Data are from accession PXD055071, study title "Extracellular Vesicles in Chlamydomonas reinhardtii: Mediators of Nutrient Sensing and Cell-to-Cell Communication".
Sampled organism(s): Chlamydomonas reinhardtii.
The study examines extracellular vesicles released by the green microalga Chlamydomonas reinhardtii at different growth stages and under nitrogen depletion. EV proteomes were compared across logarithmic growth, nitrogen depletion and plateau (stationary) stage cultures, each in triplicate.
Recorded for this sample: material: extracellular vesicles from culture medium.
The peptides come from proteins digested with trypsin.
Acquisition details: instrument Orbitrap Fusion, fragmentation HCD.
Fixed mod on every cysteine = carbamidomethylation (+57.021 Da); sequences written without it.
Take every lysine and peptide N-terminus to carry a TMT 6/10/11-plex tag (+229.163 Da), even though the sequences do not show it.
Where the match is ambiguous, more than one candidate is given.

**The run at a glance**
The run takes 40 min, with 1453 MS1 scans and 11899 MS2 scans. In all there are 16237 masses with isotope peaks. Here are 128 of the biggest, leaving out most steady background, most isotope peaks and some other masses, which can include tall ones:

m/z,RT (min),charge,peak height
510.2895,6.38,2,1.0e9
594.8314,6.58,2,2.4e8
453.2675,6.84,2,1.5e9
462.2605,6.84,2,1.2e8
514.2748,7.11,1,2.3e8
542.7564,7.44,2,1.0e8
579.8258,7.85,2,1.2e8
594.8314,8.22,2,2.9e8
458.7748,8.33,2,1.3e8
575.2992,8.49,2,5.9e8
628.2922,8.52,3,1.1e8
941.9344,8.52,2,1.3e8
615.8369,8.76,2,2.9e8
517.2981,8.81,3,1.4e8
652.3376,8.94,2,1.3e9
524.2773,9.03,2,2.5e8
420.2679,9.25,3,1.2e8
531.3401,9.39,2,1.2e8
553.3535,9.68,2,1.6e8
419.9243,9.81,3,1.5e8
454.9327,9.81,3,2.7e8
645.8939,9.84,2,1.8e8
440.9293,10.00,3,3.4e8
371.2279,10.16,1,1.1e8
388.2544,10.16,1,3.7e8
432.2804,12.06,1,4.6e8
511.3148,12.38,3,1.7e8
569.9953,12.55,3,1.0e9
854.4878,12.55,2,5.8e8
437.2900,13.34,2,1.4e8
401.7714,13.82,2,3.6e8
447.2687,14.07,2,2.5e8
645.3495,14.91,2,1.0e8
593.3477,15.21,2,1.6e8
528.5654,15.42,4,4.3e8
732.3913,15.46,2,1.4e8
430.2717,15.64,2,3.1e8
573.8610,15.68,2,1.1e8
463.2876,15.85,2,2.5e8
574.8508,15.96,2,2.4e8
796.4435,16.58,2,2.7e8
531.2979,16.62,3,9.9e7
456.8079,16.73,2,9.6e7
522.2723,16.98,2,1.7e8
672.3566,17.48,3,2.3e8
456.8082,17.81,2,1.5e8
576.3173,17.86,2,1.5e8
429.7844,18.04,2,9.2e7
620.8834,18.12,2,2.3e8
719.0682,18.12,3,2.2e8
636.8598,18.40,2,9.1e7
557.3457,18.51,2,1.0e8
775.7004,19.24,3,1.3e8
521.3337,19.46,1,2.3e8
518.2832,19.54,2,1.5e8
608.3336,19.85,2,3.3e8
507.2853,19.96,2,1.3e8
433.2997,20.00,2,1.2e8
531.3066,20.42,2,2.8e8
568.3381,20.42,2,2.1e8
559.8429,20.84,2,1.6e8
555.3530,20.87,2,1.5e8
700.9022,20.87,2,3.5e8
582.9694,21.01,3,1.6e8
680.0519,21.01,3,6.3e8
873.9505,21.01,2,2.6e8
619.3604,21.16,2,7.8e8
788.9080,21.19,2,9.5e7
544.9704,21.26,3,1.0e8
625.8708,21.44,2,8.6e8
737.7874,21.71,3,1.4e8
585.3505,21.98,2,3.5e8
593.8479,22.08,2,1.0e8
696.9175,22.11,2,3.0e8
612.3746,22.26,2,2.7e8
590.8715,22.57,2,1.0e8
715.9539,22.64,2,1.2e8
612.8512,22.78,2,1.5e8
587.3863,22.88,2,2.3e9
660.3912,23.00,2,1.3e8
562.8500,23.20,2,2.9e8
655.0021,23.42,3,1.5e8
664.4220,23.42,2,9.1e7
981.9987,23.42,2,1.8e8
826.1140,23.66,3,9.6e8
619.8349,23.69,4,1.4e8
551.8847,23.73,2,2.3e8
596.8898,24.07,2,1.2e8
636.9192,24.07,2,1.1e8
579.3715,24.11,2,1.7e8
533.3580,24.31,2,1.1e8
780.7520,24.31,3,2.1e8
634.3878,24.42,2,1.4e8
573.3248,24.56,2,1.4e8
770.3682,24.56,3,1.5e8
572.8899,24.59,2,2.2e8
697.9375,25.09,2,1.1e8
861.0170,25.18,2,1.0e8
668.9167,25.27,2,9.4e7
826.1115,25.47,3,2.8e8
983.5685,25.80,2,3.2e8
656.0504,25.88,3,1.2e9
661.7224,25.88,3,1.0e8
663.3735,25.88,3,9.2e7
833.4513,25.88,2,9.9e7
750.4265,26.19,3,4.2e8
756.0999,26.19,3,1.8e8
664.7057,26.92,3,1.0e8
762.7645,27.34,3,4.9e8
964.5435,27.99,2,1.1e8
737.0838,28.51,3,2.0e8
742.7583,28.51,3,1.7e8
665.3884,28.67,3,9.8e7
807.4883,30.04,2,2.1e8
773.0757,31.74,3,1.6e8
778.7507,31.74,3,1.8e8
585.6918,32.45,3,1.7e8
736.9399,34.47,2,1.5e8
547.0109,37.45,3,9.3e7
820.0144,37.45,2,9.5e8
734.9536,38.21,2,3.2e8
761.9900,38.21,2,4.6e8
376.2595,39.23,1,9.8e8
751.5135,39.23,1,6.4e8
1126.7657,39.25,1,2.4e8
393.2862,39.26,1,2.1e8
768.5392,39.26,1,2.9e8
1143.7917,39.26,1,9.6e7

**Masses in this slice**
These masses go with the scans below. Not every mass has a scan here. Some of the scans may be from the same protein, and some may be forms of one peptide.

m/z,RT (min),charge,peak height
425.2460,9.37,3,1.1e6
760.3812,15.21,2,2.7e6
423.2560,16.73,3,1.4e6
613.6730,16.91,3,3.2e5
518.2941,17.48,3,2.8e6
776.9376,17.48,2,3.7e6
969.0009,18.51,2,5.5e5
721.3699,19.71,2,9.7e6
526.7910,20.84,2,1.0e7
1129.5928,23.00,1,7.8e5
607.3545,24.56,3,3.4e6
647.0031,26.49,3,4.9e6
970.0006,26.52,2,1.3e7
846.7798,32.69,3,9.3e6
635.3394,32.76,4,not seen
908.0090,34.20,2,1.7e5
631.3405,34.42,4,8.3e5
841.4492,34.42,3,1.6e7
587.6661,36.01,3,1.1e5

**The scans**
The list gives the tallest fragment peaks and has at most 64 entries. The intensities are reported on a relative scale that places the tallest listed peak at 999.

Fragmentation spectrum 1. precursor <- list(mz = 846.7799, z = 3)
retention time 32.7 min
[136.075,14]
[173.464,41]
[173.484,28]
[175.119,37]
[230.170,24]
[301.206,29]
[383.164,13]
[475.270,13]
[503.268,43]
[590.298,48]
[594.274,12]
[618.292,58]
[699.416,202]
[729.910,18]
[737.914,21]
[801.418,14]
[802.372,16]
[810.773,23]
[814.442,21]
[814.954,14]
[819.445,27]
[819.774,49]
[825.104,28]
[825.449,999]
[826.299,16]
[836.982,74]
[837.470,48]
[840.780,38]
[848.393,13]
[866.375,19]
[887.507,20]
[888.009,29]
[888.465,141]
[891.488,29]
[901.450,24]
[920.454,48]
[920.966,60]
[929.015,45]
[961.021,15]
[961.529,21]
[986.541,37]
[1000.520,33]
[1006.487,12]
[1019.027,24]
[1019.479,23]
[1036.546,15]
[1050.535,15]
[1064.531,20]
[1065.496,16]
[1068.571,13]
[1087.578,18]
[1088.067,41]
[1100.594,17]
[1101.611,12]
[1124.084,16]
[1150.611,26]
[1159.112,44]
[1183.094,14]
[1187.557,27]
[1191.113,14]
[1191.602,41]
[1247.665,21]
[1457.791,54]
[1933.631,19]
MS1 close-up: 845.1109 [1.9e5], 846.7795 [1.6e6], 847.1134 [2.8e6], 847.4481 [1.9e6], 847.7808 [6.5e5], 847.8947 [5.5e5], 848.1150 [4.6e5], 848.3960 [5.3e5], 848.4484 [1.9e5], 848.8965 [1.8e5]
Candidate: ASDDM[Oxidation]TVVPLFFRDPVQISR (prob. 90%)
Source protein: Uncharacterized protein (CHLRE_02g077850v5, A0A2K3E0A7)
What each peak is: 175.119 = y(1), 699.416 = y(6), 814.442 = y(7), 737.914 = y(12)++, 836.982 = y(14)++, 887.507 = y(15)++, 961.021 = y(16)++, 301.206 = b(1), 503.268 = b(3), 618.292 = b(4), 866.375 = b(6), 920.454 = b(14)++, 1100.594 = y(9)-NH3, 1247.665 = y(10)-NH3, 1457.791 = y(12)-NH3, 802.372 = b(6)-CH4SO, 901.450 = b(7)-CH4SO, 1000.520 = b(8)-CH4SO, 475.270 = a(3), 590.298 = a(4), 825.449 = parent-CH4SO+++, 840.780 = parent-H2O+++, 230.170 = intact tag, 888.009 = y(15)++ isotope, 961.529 = y(16)++ isotope

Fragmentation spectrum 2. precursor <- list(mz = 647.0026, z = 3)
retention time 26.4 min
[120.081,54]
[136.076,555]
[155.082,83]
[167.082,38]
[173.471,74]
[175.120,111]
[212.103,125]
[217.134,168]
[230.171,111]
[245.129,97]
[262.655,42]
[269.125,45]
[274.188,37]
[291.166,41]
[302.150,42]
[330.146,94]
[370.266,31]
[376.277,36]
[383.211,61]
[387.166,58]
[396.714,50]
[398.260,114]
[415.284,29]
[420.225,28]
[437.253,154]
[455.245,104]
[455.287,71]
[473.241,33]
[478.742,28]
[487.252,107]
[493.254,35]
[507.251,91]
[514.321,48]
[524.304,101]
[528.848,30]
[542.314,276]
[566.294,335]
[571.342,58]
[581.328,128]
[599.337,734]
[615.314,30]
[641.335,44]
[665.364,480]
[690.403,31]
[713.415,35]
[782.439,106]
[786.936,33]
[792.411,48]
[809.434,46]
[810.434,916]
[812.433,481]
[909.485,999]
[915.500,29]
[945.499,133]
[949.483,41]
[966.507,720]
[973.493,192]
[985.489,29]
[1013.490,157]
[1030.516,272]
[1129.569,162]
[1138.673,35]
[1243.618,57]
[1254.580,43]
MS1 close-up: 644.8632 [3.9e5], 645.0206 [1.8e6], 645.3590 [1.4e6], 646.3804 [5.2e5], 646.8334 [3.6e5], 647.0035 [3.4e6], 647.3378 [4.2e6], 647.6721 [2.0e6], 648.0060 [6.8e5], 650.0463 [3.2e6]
Candidate: PAGSGPNYGPFVEYVR (prob. 99%)
Source protein: Uncharacterized protein (CHLRE_02g077850v5, A0A2K3E0A7)
What each peak is: 175.120 = y(1), 274.188 = y(2), 437.253 = y(3), 566.294 = y(4), 665.364 = y(5), 812.433 = y(6), 909.485 = y(7), 455.245 = y(7)++, 966.507 = y(8), 1129.569 = y(9), 1243.618 = y(10), 398.260 = b(2), 455.287 = b(3), 542.314 = b(4), 599.337 = b(5), 810.434 = b(7), 973.493 = b(8), 1030.516 = b(9), 420.225 = y(3)-NH3, 949.483 = y(8)-NH3, 524.304 = b(4)-H2O, 581.328 = b(5)-H2O, 1013.490 = b(9)-NH3, 370.266 = a(2), 514.321 = a(4), 571.342 = a(5), 782.439 = a(7), 945.499 = a(8), 155.082 = internal GP, 212.103 = internal PN, 217.134 = internal PF-CO, 245.129 = internal PF, 269.125 = internal GPN, 302.150 = internal GPF, 473.241 = internal PFVE, 120.081 = F immonium, 136.076 = Y immonium, 230.171 = intact tag

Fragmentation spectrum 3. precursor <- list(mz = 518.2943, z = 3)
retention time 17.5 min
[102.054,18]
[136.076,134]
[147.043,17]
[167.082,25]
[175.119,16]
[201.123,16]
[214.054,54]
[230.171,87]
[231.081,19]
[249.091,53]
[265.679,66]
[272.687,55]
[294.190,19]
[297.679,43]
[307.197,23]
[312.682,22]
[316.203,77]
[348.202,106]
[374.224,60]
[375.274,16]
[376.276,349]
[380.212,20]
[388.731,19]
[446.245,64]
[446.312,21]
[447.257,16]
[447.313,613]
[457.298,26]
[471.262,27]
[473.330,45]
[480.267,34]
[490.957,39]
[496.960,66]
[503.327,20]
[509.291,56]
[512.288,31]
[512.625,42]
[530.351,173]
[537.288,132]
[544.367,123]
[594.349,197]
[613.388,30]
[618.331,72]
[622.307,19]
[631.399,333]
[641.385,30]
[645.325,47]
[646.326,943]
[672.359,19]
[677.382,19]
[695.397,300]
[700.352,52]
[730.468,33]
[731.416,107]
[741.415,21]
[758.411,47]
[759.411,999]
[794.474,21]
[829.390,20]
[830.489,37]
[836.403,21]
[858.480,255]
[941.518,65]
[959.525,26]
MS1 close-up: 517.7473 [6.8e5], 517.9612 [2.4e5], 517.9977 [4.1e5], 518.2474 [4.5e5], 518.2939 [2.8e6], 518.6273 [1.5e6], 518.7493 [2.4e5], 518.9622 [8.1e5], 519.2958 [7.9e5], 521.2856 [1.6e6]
Candidate: TDAELVTM[Oxidation]AK (prob. 99%)
Source protein: Carbamoyl phosphate synthase arginine-specific small chain (CHLRE_06g308500v5, A8IMN5)
What each peak is: 376.276 = y(1), 447.313 = y(2), 594.349 = y(3), 297.679 = y(3)++, 695.397 = y(4), 348.202 = y(4)++, 794.474 = y(5), 446.245 = b(2), 646.326 = b(4), 759.411 = b(5), 858.480 = b(6), 959.525 = b(7), 530.351 = y(3)-CH4SO, 265.679 = y(3)-CH4SO++, 631.399 = y(4)-CH4SO, 677.382 = y(4)-H2O, 316.203 = y(4)-CH4SO++, 730.468 = y(5)-CH4SO, 388.731 = y(5)-H2O++, 941.518 = b(7)-H2O, 618.331 = a(4), 731.416 = a(5), 830.489 = a(6), 496.960 = parent-CH4SO+++, 512.288 = parent-H2O+++, 201.123 = internal VT, 231.081 = internal TM[Oxidation]-H2O, 249.091 = internal TM[Oxidation], 102.054 = E immonium, 230.171 = intact tag, 512.625 = parent-H2O+++ isotope

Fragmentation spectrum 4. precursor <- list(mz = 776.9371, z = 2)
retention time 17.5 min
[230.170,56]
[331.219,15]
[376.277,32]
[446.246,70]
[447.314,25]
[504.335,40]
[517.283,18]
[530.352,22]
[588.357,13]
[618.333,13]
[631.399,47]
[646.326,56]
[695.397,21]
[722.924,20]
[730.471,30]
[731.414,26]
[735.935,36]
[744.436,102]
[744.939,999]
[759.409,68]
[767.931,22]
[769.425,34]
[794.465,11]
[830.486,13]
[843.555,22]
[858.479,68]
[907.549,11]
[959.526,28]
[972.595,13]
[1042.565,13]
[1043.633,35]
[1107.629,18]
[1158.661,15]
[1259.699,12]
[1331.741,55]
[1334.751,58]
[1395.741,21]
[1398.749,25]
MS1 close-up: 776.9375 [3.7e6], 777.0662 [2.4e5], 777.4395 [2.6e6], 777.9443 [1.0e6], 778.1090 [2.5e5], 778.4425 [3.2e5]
The same neutral mass as scan 3, at another charge and at about the same time. Shared peaks include scan 3's b(4), b(5), b(6), b(7), y(1), y(2), y(4) and y(5).
Candidate: TDAELVTM[Oxidation]AK (prob. 99%)
Source protein: Carbamoyl phosphate synthase arginine-specific small chain (CHLRE_06g308500v5, A8IMN5)
What each peak is: 376.277 = y(1), 447.314 = y(2), 695.397 = y(4), 794.465 = y(5), 907.549 = y(6), 1107.629 = y(8), 331.219 = b(1), 446.246 = b(2), 517.283 = b(3), 646.326 = b(4), 759.409 = b(5), 858.479 = b(6), 959.526 = b(7), 530.352 = y(3)-CH4SO, 631.399 = y(4)-CH4SO, 730.471 = y(5)-CH4SO, 843.555 = y(6)-CH4SO, 972.595 = y(7)-CH4SO, 1043.633 = y(8)-CH4SO, 1158.661 = y(9)-CH4SO, 1042.565 = b(8)-CH4SO, 618.333 = a(4), 731.414 = a(5), 830.486 = a(6), 744.939 = parent-CH4SO++, 767.931 = parent-H2O++, 230.170 = intact tag

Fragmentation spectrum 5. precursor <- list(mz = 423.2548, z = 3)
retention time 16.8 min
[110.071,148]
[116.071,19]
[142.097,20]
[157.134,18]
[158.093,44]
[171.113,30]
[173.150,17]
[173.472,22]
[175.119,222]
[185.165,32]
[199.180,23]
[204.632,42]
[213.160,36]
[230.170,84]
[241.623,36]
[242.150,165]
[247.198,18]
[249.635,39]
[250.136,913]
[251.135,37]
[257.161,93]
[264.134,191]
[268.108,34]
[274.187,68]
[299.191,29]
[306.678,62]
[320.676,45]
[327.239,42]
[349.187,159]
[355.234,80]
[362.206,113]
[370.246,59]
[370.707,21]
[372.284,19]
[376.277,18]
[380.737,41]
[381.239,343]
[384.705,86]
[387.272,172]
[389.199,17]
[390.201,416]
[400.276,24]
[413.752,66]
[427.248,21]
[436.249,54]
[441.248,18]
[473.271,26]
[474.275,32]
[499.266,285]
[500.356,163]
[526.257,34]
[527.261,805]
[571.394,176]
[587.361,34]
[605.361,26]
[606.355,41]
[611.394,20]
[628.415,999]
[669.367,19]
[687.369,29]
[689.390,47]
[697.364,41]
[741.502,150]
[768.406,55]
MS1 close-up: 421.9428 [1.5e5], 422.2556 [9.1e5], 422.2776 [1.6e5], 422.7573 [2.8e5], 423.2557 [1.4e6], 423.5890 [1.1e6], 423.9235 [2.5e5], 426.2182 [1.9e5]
Candidate: CHLGAIIVR (prob. 99%)
Source protein: Carbamoyl phosphate synthase arginine-specific small chain (CHLRE_06g308500v5, A8IMN5)
What each peak is: 175.119 = y(1), 274.187 = y(2), 387.272 = y(3), 500.356 = y(4), 571.394 = y(5), 628.415 = y(6), 741.502 = y(7), 390.201 = b(1), 527.261 = b(2), 264.134 = b(2)++, 320.676 = b(3)++, 697.364 = b(4), 349.187 = b(4)++, 768.406 = b(5), 384.705 = b(5)++, 441.248 = b(6)++, 158.093 = y(1)-NH3, 257.161 = y(2)-NH3, 370.246 = y(3)-NH3, 611.394 = y(6)-NH3, 362.206 = a(1), 499.266 = a(2), 669.367 = a(4), 171.113 = internal LG, 185.165 = internal IV-CO, 213.160 = internal IV, 242.150 = internal LGA, 355.234 = internal LGAI, 110.071 = H immonium, 230.170 = intact tag

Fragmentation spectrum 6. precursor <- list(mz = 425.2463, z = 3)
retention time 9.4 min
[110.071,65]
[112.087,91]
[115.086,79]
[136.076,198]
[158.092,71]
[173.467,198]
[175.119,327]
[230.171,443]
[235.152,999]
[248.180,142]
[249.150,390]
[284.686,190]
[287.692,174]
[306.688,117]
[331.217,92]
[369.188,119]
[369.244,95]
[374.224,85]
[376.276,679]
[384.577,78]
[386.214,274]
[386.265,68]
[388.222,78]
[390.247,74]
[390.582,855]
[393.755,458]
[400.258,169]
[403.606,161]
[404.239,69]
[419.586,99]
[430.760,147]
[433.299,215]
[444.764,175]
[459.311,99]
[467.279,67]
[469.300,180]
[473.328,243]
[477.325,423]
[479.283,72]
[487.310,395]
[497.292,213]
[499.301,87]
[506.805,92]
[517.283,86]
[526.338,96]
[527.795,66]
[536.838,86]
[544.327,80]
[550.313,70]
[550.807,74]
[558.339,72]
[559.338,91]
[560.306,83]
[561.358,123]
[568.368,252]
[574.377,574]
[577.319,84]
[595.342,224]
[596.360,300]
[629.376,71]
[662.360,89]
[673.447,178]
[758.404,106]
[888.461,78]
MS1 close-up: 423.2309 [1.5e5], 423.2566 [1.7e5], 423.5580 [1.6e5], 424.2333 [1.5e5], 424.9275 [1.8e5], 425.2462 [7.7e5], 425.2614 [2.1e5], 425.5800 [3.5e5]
Candidate: RPEYIPNR (prob. 99%)
Source protein: 2-isopropylmalate synthase (CHLRE_06g258733v5, A0A2K3DMI3)
What each peak is: 175.119 = y(1), 386.214 = y(3), 499.301 = y(4), 662.360 = y(5), 888.461 = y(7), 386.265 = b(1), 306.688 = b(3)++, 388.222 = b(4)++, 444.764 = b(5)++, 550.313 = b(7)++, 158.092 = y(1)-NH3, 369.188 = y(3)-NH3, 595.342 = b(3)-NH3, 758.404 = b(4)-NH3, 112.087 = R-NH3 immonium, 136.076 = Y immonium, 230.171 = intact tag

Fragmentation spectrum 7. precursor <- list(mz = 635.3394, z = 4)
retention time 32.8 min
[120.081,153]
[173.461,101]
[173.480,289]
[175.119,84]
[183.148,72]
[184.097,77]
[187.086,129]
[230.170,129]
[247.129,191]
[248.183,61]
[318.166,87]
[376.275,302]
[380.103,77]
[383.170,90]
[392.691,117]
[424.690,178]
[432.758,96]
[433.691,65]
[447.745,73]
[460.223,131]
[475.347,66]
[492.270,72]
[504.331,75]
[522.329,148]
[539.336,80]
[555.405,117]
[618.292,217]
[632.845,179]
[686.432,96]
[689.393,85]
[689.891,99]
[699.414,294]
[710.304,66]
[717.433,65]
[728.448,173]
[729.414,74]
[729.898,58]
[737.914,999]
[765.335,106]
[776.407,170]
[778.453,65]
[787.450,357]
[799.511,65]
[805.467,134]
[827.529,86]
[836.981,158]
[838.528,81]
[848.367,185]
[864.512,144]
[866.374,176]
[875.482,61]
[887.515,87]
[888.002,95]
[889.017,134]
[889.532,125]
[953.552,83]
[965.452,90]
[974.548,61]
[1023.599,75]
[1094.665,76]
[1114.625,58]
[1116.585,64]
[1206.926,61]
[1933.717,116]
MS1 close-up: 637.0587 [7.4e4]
The same neutral mass as scan 1, in a different charge state and at about the same time. Shared peaks include that scan's b(4), b(6), y(1), y(6), y(12)++, y(14)++ and y(15)++.
Candidate: ASDDM[Oxidation]TVVPLFFRDPVQISR (prob. 90%)
Source protein: Uncharacterized protein (CHLRE_02g077850v5, A0A2K3E0A7)
What each peak is: 175.119 = y(1), 699.414 = y(6), 632.845 = y(10)++, 689.393 = y(11)++, 737.914 = y(12)++, 492.270 = y(12)+++, 787.450 = y(13)++, 836.981 = y(14)++, 887.515 = y(15)++, 618.292 = b(4), 765.335 = b(5), 866.374 = b(6), 965.452 = b(7), 778.453 = y(13)-H2O++, 848.367 = b(6)-H2O, 776.407 = internal PLFFRD, 120.081 = F immonium, 230.170 = intact tag, 689.891 = y(11)++ isotope

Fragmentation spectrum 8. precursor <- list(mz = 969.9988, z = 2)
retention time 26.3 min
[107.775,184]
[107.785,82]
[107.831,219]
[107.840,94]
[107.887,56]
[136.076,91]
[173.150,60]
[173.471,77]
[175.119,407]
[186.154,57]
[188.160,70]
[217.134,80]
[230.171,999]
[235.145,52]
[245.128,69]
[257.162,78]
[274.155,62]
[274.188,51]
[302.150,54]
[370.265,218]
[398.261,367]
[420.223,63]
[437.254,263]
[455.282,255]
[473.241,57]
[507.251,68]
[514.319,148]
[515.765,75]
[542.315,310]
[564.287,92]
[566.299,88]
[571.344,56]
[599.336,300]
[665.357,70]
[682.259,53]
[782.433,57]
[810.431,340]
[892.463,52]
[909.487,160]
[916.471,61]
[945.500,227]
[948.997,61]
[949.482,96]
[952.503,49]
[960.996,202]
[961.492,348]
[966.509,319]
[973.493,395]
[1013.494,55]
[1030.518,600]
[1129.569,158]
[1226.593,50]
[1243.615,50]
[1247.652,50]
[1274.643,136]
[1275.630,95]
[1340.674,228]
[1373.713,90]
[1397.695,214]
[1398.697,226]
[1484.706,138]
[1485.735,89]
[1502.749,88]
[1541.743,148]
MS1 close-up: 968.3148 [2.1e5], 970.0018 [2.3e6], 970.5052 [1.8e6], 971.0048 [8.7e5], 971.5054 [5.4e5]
The same neutral mass as scan 2, in a different charge state and at about the same time. The peaks in common include scan 2's y(2), y(3), y(4), y(5), y(7), y(8), y(9) and y(10).
Candidate: PAGSGPNYGPFVEYVR (prob. 99%)
Source protein: Uncharacterized protein (CHLRE_02g077850v5, A0A2K3E0A7)
What each peak is: 175.119 = y(1), 274.188 = y(2), 437.254 = y(3), 566.299 = y(4), 665.357 = y(5), 909.487 = y(7), 966.509 = y(8), 1129.569 = y(9), 1243.615 = y(10), 1340.674 = y(11), 1397.695 = y(12), 1484.706 = y(13), 1541.743 = y(14), 398.261 = b(2), 455.282 = b(3), 542.315 = b(4), 599.336 = b(5), 810.431 = b(7), 973.493 = b(8), 1030.518 = b(9), 1274.643 = b(11), 1373.713 = b(12), 1502.749 = b(13), 257.162 = y(2)-NH3, 420.223 = y(3)-NH3, 892.463 = y(7)-NH3, 949.482 = y(8)-NH3, 1226.593 = y(10)-NH3, 1013.494 = b(9)-NH3, 1485.735 = b(13)-NH3, 370.265 = a(2), 514.319 = a(4), 571.344 = a(5), 782.433 = a(7), 945.500 = a(8), 960.996 = parent-H2O++, 961.492 = parent-NH3++, 217.134 = internal PF-CO, 245.128 = internal PF, 302.150 = internal GPF, 473.241 = internal PFVE, 136.076 = Y immonium, 230.171 = intact tag, 1398.697 = y(12) isotope

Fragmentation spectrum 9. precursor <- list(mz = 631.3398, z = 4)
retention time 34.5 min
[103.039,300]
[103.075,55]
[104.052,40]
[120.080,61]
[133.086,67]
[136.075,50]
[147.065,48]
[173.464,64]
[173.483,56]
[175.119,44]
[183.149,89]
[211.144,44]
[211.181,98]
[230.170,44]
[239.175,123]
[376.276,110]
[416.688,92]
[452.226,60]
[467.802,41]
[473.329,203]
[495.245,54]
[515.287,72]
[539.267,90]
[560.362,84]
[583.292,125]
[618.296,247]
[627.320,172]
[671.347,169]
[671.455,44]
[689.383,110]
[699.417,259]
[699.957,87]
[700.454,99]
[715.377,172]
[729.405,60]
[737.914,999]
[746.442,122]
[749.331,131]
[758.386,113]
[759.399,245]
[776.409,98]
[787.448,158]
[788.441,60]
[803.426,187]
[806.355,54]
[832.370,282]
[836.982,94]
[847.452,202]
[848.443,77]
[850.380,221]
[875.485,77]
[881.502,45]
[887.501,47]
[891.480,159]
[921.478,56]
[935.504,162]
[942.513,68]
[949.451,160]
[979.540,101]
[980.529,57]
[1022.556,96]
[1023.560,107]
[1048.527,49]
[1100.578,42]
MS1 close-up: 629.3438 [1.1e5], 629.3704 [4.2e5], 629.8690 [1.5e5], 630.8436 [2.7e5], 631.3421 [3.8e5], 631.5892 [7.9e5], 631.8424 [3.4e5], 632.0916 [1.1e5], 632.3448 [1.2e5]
Compared with scan 1, the neutral mass is about 15.99 Da lighter. Recurring here: that scan's b(4), y(1), y(6), y(12)++, y(14)++ and y(15)++. Shifted by that mass: scan 1's b(6) to 850.380.
Candidate: ASDDMTVVPLFFRDPVQISR (prob. 90%)
Source protein: Uncharacterized protein (CHLRE_02g077850v5, A0A2K3E0A7)
What each peak is: 175.119 = y(1), 699.417 = y(6), 689.383 = y(11)++, 737.914 = y(12)++, 787.448 = y(13)++, 836.982 = y(14)++, 887.501 = y(15)++, 618.296 = b(4), 749.331 = b(5), 850.380 = b(6), 949.451 = b(7), 1048.527 = b(8), 1100.578 = y(9)-NH3, 729.405 = y(12)-NH3++, 832.370 = b(6)-H2O, 776.409 = internal PLFFRD, 104.052 = M immonium, 120.080 = F immonium, 230.170 = intact tag

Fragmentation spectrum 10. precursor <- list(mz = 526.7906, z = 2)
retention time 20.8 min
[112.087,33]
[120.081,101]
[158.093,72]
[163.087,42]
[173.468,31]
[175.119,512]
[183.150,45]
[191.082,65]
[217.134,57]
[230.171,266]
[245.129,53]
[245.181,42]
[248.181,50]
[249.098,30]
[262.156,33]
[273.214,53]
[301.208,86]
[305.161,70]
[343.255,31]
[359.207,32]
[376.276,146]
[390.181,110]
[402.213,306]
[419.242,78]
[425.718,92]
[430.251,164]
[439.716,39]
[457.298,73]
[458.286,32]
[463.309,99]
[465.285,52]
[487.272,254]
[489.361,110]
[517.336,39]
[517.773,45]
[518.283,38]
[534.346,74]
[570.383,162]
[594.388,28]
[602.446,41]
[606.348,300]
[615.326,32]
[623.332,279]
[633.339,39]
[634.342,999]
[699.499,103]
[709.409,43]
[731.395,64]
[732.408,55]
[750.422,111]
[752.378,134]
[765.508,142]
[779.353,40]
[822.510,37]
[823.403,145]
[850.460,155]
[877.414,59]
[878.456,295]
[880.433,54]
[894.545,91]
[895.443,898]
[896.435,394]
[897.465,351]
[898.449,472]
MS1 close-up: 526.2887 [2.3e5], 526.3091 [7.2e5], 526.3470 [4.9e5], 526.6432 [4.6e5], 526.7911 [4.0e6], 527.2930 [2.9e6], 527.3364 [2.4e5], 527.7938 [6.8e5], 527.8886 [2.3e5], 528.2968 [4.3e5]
Candidate: AEGFPFR (prob. 99%)
Source protein: NAD-dependent epimerase/dehydratase domain-containing protein (CHLRE_10g440050v5, A8IIK4)
What each peak is: 175.119 = y(1), 419.242 = y(3), 623.332 = y(5), 752.378 = y(6), 301.208 = b(1), 430.251 = b(2), 487.272 = b(3), 634.342 = b(4), 731.395 = b(5), 878.456 = b(6), 158.093 = y(1)-NH3, 305.161 = y(2)-NH3, 402.213 = y(3)-NH3, 273.214 = a(1), 606.348 = a(4), 518.283 = parent-NH3++, 112.087 = R-NH3 immonium, 120.081 = F immonium, 230.171 = intact tag

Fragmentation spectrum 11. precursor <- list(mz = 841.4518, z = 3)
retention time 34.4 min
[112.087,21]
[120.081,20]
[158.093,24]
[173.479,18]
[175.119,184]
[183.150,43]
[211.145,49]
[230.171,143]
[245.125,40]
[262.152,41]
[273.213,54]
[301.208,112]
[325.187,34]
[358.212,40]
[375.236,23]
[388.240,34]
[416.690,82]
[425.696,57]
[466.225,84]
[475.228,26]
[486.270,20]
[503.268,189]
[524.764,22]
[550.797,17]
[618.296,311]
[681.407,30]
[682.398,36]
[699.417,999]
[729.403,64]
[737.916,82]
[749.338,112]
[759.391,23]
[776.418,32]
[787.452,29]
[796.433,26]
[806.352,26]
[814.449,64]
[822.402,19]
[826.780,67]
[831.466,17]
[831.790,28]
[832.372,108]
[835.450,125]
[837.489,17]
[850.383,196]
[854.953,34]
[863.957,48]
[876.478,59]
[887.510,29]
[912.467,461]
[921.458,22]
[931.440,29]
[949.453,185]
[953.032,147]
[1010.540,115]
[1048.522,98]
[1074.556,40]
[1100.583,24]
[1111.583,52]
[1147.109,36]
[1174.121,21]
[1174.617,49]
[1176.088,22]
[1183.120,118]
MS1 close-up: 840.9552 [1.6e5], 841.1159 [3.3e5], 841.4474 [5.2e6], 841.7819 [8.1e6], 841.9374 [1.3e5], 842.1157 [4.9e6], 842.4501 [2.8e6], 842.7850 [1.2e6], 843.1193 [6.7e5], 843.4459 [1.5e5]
The same neutral mass as scan 9, at another charge and at about the same time. The peaks in common include scan 9's b(6), b(7), b(8), y(1), y(6), y(12)++, y(13)++ and y(15)++.
Candidate: ASDDMTVVPLFFRDPVQISR (prob. 99%)
Source protein: Uncharacterized protein (CHLRE_02g077850v5, A0A2K3E0A7)
What each peak is: 175.119 = y(1), 262.152 = y(2), 375.236 = y(3), 699.417 = y(6), 814.449 = y(7), 737.916 = y(12)++, 787.452 = y(13)++, 887.510 = y(15)++, 953.032 = y(16)++, 301.208 = b(1), 388.240 = b(2), 503.268 = b(3), 618.296 = b(4), 749.338 = b(5), 850.383 = b(6), 949.453 = b(7), 1048.522 = b(8), 854.953 = b(13)++, 912.467 = b(14)++, 1074.556 = b(17)++, 1174.617 = b(19)++, 158.093 = y(1)-NH3, 245.125 = y(2)-NH3, 358.212 = y(3)-NH3, 486.270 = y(4)-NH3, 681.407 = y(6)-H2O, 682.398 = y(6)-NH3, 796.433 = y(7)-H2O, 1100.583 = y(9)-NH3, 550.797 = y(9)-NH3++, 729.403 = y(12)-NH3++, 832.372 = b(6)-H2O, 931.440 = b(7)-H2O, 273.213 = a(1), 921.458 = a(7), 835.450 = parent-H2O+++, 183.150 = internal PL-CO, 211.145 = internal PL, 325.187 = internal PVQ, 112.087 = R-NH3 immonium, 120.081 = F immonium, 230.171 = intact tag

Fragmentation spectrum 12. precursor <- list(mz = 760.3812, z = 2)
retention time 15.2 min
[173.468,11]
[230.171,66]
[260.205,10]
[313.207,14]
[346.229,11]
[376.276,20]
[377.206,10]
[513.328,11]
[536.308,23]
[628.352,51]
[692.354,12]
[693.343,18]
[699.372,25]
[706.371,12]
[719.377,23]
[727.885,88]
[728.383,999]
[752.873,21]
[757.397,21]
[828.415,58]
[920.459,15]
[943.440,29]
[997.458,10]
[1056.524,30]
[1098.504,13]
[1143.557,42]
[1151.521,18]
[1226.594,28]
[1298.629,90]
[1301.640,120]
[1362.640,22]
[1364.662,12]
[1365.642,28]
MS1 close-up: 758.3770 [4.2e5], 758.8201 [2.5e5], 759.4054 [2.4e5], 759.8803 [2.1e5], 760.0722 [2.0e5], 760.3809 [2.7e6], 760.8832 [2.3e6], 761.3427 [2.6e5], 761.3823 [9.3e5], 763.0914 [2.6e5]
Candidate: M[Oxidation]SLDEYCK (prob. 90%)
Source protein: Carbamoyl phosphate synthase arginine-specific small chain (CHLRE_06g308500v5, A8IMN5)
What each peak is: 376.276 = y(1), 536.308 = y(2), 699.372 = y(3), 828.415 = y(4), 943.440 = y(5), 1056.524 = y(6), 1143.557 = y(7), 377.206 = b(1), 692.354 = b(4), 513.328 = b(3)-CH4SO, 628.352 = b(4)-CH4SO, 757.397 = b(5)-CH4SO, 920.459 = b(6)-CH4SO, 728.383 = parent-CH4SO++, 230.171 = intact tag

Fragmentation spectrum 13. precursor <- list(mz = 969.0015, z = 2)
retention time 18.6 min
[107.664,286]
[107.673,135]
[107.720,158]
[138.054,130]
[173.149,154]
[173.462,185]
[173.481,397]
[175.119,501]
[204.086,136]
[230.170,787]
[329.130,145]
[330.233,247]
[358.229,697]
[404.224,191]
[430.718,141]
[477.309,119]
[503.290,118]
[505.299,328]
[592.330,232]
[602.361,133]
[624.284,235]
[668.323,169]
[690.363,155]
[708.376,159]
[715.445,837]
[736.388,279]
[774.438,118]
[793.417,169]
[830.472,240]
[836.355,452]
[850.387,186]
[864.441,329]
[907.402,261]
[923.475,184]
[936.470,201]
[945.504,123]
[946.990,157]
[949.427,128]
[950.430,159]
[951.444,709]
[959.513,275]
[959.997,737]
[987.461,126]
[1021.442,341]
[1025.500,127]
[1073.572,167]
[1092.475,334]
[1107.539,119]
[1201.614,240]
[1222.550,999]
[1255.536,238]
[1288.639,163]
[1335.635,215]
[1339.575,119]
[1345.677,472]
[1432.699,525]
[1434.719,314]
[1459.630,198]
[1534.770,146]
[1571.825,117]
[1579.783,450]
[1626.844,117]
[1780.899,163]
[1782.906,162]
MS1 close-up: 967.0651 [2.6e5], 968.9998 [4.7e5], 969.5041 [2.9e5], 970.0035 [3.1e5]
Candidate: QFSGSGANEDIVVASAR (prob. 99%)
Source protein: 2-isopropylmalate synthase (CHLRE_06g258733v5, A0A2K3DMI3)
What each peak is: 175.119 = y(1), 404.224 = y(4), 503.290 = y(5), 602.361 = y(6), 715.445 = y(7), 830.472 = y(8), 959.513 = y(9), 1073.572 = y(10), 1201.614 = y(12), 1288.639 = y(13), 1345.677 = y(14), 1432.699 = y(15), 1579.783 = y(16), 358.229 = b(1), 505.299 = b(2), 592.330 = b(3), 736.388 = b(5), 793.417 = b(6), 864.441 = b(7), 1107.539 = b(9), 1222.550 = b(10), 1335.635 = b(11), 1434.719 = b(12), 330.233 = a(1), 477.309 = a(2), 959.997 = parent-H2O++, 230.170 = intact tag

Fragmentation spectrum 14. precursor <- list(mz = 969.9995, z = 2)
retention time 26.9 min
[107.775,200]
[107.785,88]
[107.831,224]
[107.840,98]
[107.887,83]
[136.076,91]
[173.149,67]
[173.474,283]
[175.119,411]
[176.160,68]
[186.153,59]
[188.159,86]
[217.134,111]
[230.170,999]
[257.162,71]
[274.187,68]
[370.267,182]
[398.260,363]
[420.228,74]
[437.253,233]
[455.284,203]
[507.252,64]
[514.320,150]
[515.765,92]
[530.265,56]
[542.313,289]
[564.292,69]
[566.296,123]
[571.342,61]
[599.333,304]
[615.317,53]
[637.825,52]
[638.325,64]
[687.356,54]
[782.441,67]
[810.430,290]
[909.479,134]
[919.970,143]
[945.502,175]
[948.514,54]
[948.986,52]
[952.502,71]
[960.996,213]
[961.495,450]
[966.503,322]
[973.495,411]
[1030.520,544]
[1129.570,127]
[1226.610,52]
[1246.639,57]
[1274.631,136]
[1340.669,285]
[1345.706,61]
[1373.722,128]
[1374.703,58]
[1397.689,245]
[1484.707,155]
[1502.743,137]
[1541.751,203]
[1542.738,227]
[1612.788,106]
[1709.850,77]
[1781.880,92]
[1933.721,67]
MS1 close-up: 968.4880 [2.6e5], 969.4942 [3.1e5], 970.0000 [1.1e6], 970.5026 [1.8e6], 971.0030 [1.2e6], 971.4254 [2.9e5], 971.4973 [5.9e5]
The same precursor as scan 8. The peaks in common include scan 8's y(4), y(7), y(8), y(9), y(11), y(12), y(13) and y(14).
Candidate: PAGSGPNYGPFVEYVR (prob. 99%)
Source protein: Uncharacterized protein (CHLRE_02g077850v5, A0A2K3E0A7)
What each peak is: 175.119 = y(1), 274.187 = y(2), 437.253 = y(3), 566.296 = y(4), 909.479 = y(7), 966.503 = y(8), 1129.570 = y(9), 1340.669 = y(11), 1397.689 = y(12), 1484.707 = y(13), 1541.751 = y(14), 1612.788 = y(15), 398.260 = b(2), 455.284 = b(3), 542.313 = b(4), 599.333 = b(5), 810.430 = b(7), 973.495 = b(8), 1030.520 = b(9), 1274.631 = b(11), 1373.722 = b(12), 1502.743 = b(13), 257.162 = y(2)-NH3, 420.228 = y(3)-NH3, 370.267 = a(2), 514.320 = a(4), 571.342 = a(5), 782.441 = a(7), 945.502 = a(8), 1246.639 = a(11), 1345.706 = a(12), 960.996 = parent-H2O++, 961.495 = parent-NH3++, 136.076 = Y immonium, 230.170 = intact tag

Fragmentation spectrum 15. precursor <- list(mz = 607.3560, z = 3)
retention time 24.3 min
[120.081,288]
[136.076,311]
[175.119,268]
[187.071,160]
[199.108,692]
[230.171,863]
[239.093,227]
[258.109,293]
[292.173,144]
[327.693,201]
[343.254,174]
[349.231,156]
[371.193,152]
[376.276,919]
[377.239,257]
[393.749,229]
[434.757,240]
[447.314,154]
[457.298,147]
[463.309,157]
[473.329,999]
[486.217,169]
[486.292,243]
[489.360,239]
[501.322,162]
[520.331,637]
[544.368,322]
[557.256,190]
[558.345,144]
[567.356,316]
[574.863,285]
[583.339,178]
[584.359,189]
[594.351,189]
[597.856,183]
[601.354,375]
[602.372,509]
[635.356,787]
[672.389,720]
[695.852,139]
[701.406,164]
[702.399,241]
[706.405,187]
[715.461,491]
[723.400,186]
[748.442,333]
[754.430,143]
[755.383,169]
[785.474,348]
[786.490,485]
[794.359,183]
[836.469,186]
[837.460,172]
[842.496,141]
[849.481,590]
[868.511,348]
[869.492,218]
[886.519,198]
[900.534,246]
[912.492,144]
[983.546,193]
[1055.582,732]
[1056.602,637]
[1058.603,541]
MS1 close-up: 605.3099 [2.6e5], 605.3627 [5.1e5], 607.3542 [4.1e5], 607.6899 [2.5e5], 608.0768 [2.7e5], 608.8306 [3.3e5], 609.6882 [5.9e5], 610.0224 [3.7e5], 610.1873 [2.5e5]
Candidate: TGITLANATLDGSK (prob. 99%)
Source protein: Flagellar associated protein (CHLRE_17g740700v5, A8JE79)
What each peak is: 376.276 = y(1), 463.309 = y(2), 520.331 = y(3), 635.356 = y(4), 748.442 = y(5), 849.481 = y(6), 501.322 = b(3), 602.372 = b(4), 715.461 = b(5), 786.490 = b(6), 900.534 = b(7), 584.359 = b(4)-H2O, 1055.582 = b(9)-NH3, 473.329 = a(3), 601.354 = parent-H2O+++, 230.171 = intact tag

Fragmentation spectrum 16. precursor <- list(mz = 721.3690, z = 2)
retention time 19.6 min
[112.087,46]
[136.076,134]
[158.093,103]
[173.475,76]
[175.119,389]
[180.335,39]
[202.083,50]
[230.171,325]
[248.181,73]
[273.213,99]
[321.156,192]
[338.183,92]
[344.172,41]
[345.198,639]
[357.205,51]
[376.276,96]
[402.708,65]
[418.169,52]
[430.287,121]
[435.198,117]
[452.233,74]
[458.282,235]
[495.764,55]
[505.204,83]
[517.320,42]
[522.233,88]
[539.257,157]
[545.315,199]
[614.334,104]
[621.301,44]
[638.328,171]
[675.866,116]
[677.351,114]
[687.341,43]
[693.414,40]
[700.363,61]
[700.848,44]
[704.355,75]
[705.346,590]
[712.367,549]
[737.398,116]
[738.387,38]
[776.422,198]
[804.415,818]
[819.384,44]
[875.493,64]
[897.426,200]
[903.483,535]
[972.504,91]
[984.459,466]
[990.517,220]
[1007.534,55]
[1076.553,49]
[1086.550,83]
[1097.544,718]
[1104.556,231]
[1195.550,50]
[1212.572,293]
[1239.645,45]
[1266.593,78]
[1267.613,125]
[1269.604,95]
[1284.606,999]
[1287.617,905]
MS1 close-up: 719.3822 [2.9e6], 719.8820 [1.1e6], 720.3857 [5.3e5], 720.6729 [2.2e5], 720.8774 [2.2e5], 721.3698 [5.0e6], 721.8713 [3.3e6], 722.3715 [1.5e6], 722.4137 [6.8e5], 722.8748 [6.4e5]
Candidate: DLSCVVSNYR (prob. 99%)
Source protein: Carbamoyl phosphate synthase arginine-specific small chain (CHLRE_06g308500v5, A8IMN5)
What each peak is: 175.119 = y(1), 338.183 = y(2), 539.257 = y(4), 638.328 = y(5), 737.398 = y(6), 897.426 = y(7), 984.459 = y(8), 1097.544 = y(9), 345.198 = b(1), 458.282 = b(2), 545.315 = b(3), 705.346 = b(4), 804.415 = b(5), 903.483 = b(6), 990.517 = b(7), 1104.556 = b(8), 1267.613 = b(9), 158.093 = y(1)-NH3, 321.156 = y(2)-NH3, 435.198 = y(3)-NH3, 522.233 = y(4)-NH3, 621.301 = y(5)-NH3, 687.341 = b(4)-H2O, 972.504 = b(7)-H2O, 1086.550 = b(8)-H2O, 430.287 = a(2), 517.320 = a(3), 677.351 = a(4), 776.422 = a(5), 875.493 = a(6), 712.367 = parent-H2O++, 202.083 = internal SN, 112.087 = R-NH3 immonium, 136.076 = Y immonium, 230.171 = intact tag

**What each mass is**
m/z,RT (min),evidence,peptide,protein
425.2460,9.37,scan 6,RPEYIPNR,2-isopropylmalate synthase (A0A2K3DMI3)
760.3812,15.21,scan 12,M[Oxidation]SLDEYCK,Carbamoyl phosphate synthase arginine-specific small chain (A8IMN5)
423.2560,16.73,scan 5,CHLGAIIVR,Carbamoyl phosphate synthase arginine-specific small chain (A8IMN5)
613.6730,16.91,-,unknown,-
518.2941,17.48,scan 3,TDAELVTM[Oxidation]AK,Carbamoyl phosphate synthase arginine-specific small chain (A8IMN5)
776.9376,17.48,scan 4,TDAELVTM[Oxidation]AK,Carbamoyl phosphate synthase arginine-specific small chain (A8IMN5)
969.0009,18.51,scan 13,QFSGSGANEDIVVASAR,2-isopropylmalate synthase (A0A2K3DMI3)
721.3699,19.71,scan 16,DLSCVVSNYR,Carbamoyl phosphate synthase arginine-specific small chain (A8IMN5)
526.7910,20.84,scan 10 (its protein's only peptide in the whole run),AEGFPFR,NAD-dependent epimerase/dehydratase domain-containing protein (A8IIK4) (rests on one peptide)
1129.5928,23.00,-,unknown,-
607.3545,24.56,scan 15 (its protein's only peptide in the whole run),TGITLANATLDGSK,Flagellar associated protein (A8JE79) (rests on one peptide)
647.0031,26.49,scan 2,PAGSGPNYGPFVEYVR,Uncharacterized protein (A0A2K3E0A7)
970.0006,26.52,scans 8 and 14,PAGSGPNYGPFVEYVR,Uncharacterized protein (A0A2K3E0A7)
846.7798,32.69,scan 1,ASDDM[Oxidation]TVVPLFFRDPVQISR,Uncharacterized protein (A0A2K3E0A7)
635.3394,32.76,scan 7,ASDDM[Oxidation]TVVPLFFRDPVQISR,Uncharacterized protein (A0A2K3E0A7)
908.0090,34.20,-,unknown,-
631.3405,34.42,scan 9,ASDDMTVVPLFFRDPVQISR,Uncharacterized protein (A0A2K3E0A7)
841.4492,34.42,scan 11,ASDDMTVVPLFFRDPVQISR,Uncharacterized protein (A0A2K3E0A7)
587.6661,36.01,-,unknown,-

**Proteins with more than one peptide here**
- Scans 1, 2, 7, 8, 9, 11 and 14: 2 peptides of Uncharacterized protein (CHLRE_02g077850v5, A0A2K3E0A7). These scans cover residues 634-653 and 746-761 of its 783 residues.
- Scans 3, 4, 5, 12 and 16: 4 peptides of Carbamoyl phosphate synthase arginine-specific small chain (CHLRE_06g308500v5, A8IMN5). These scans cover residues 153-171, 174-181 and 217-226 of its 461 residues.
- Scans 6 and 13: 2 peptides of 2-isopropylmalate synthase (CHLRE_06g258733v5, A0A2K3DMI3). These scans cover residues 412-419 and 615-631 of its 686 residues.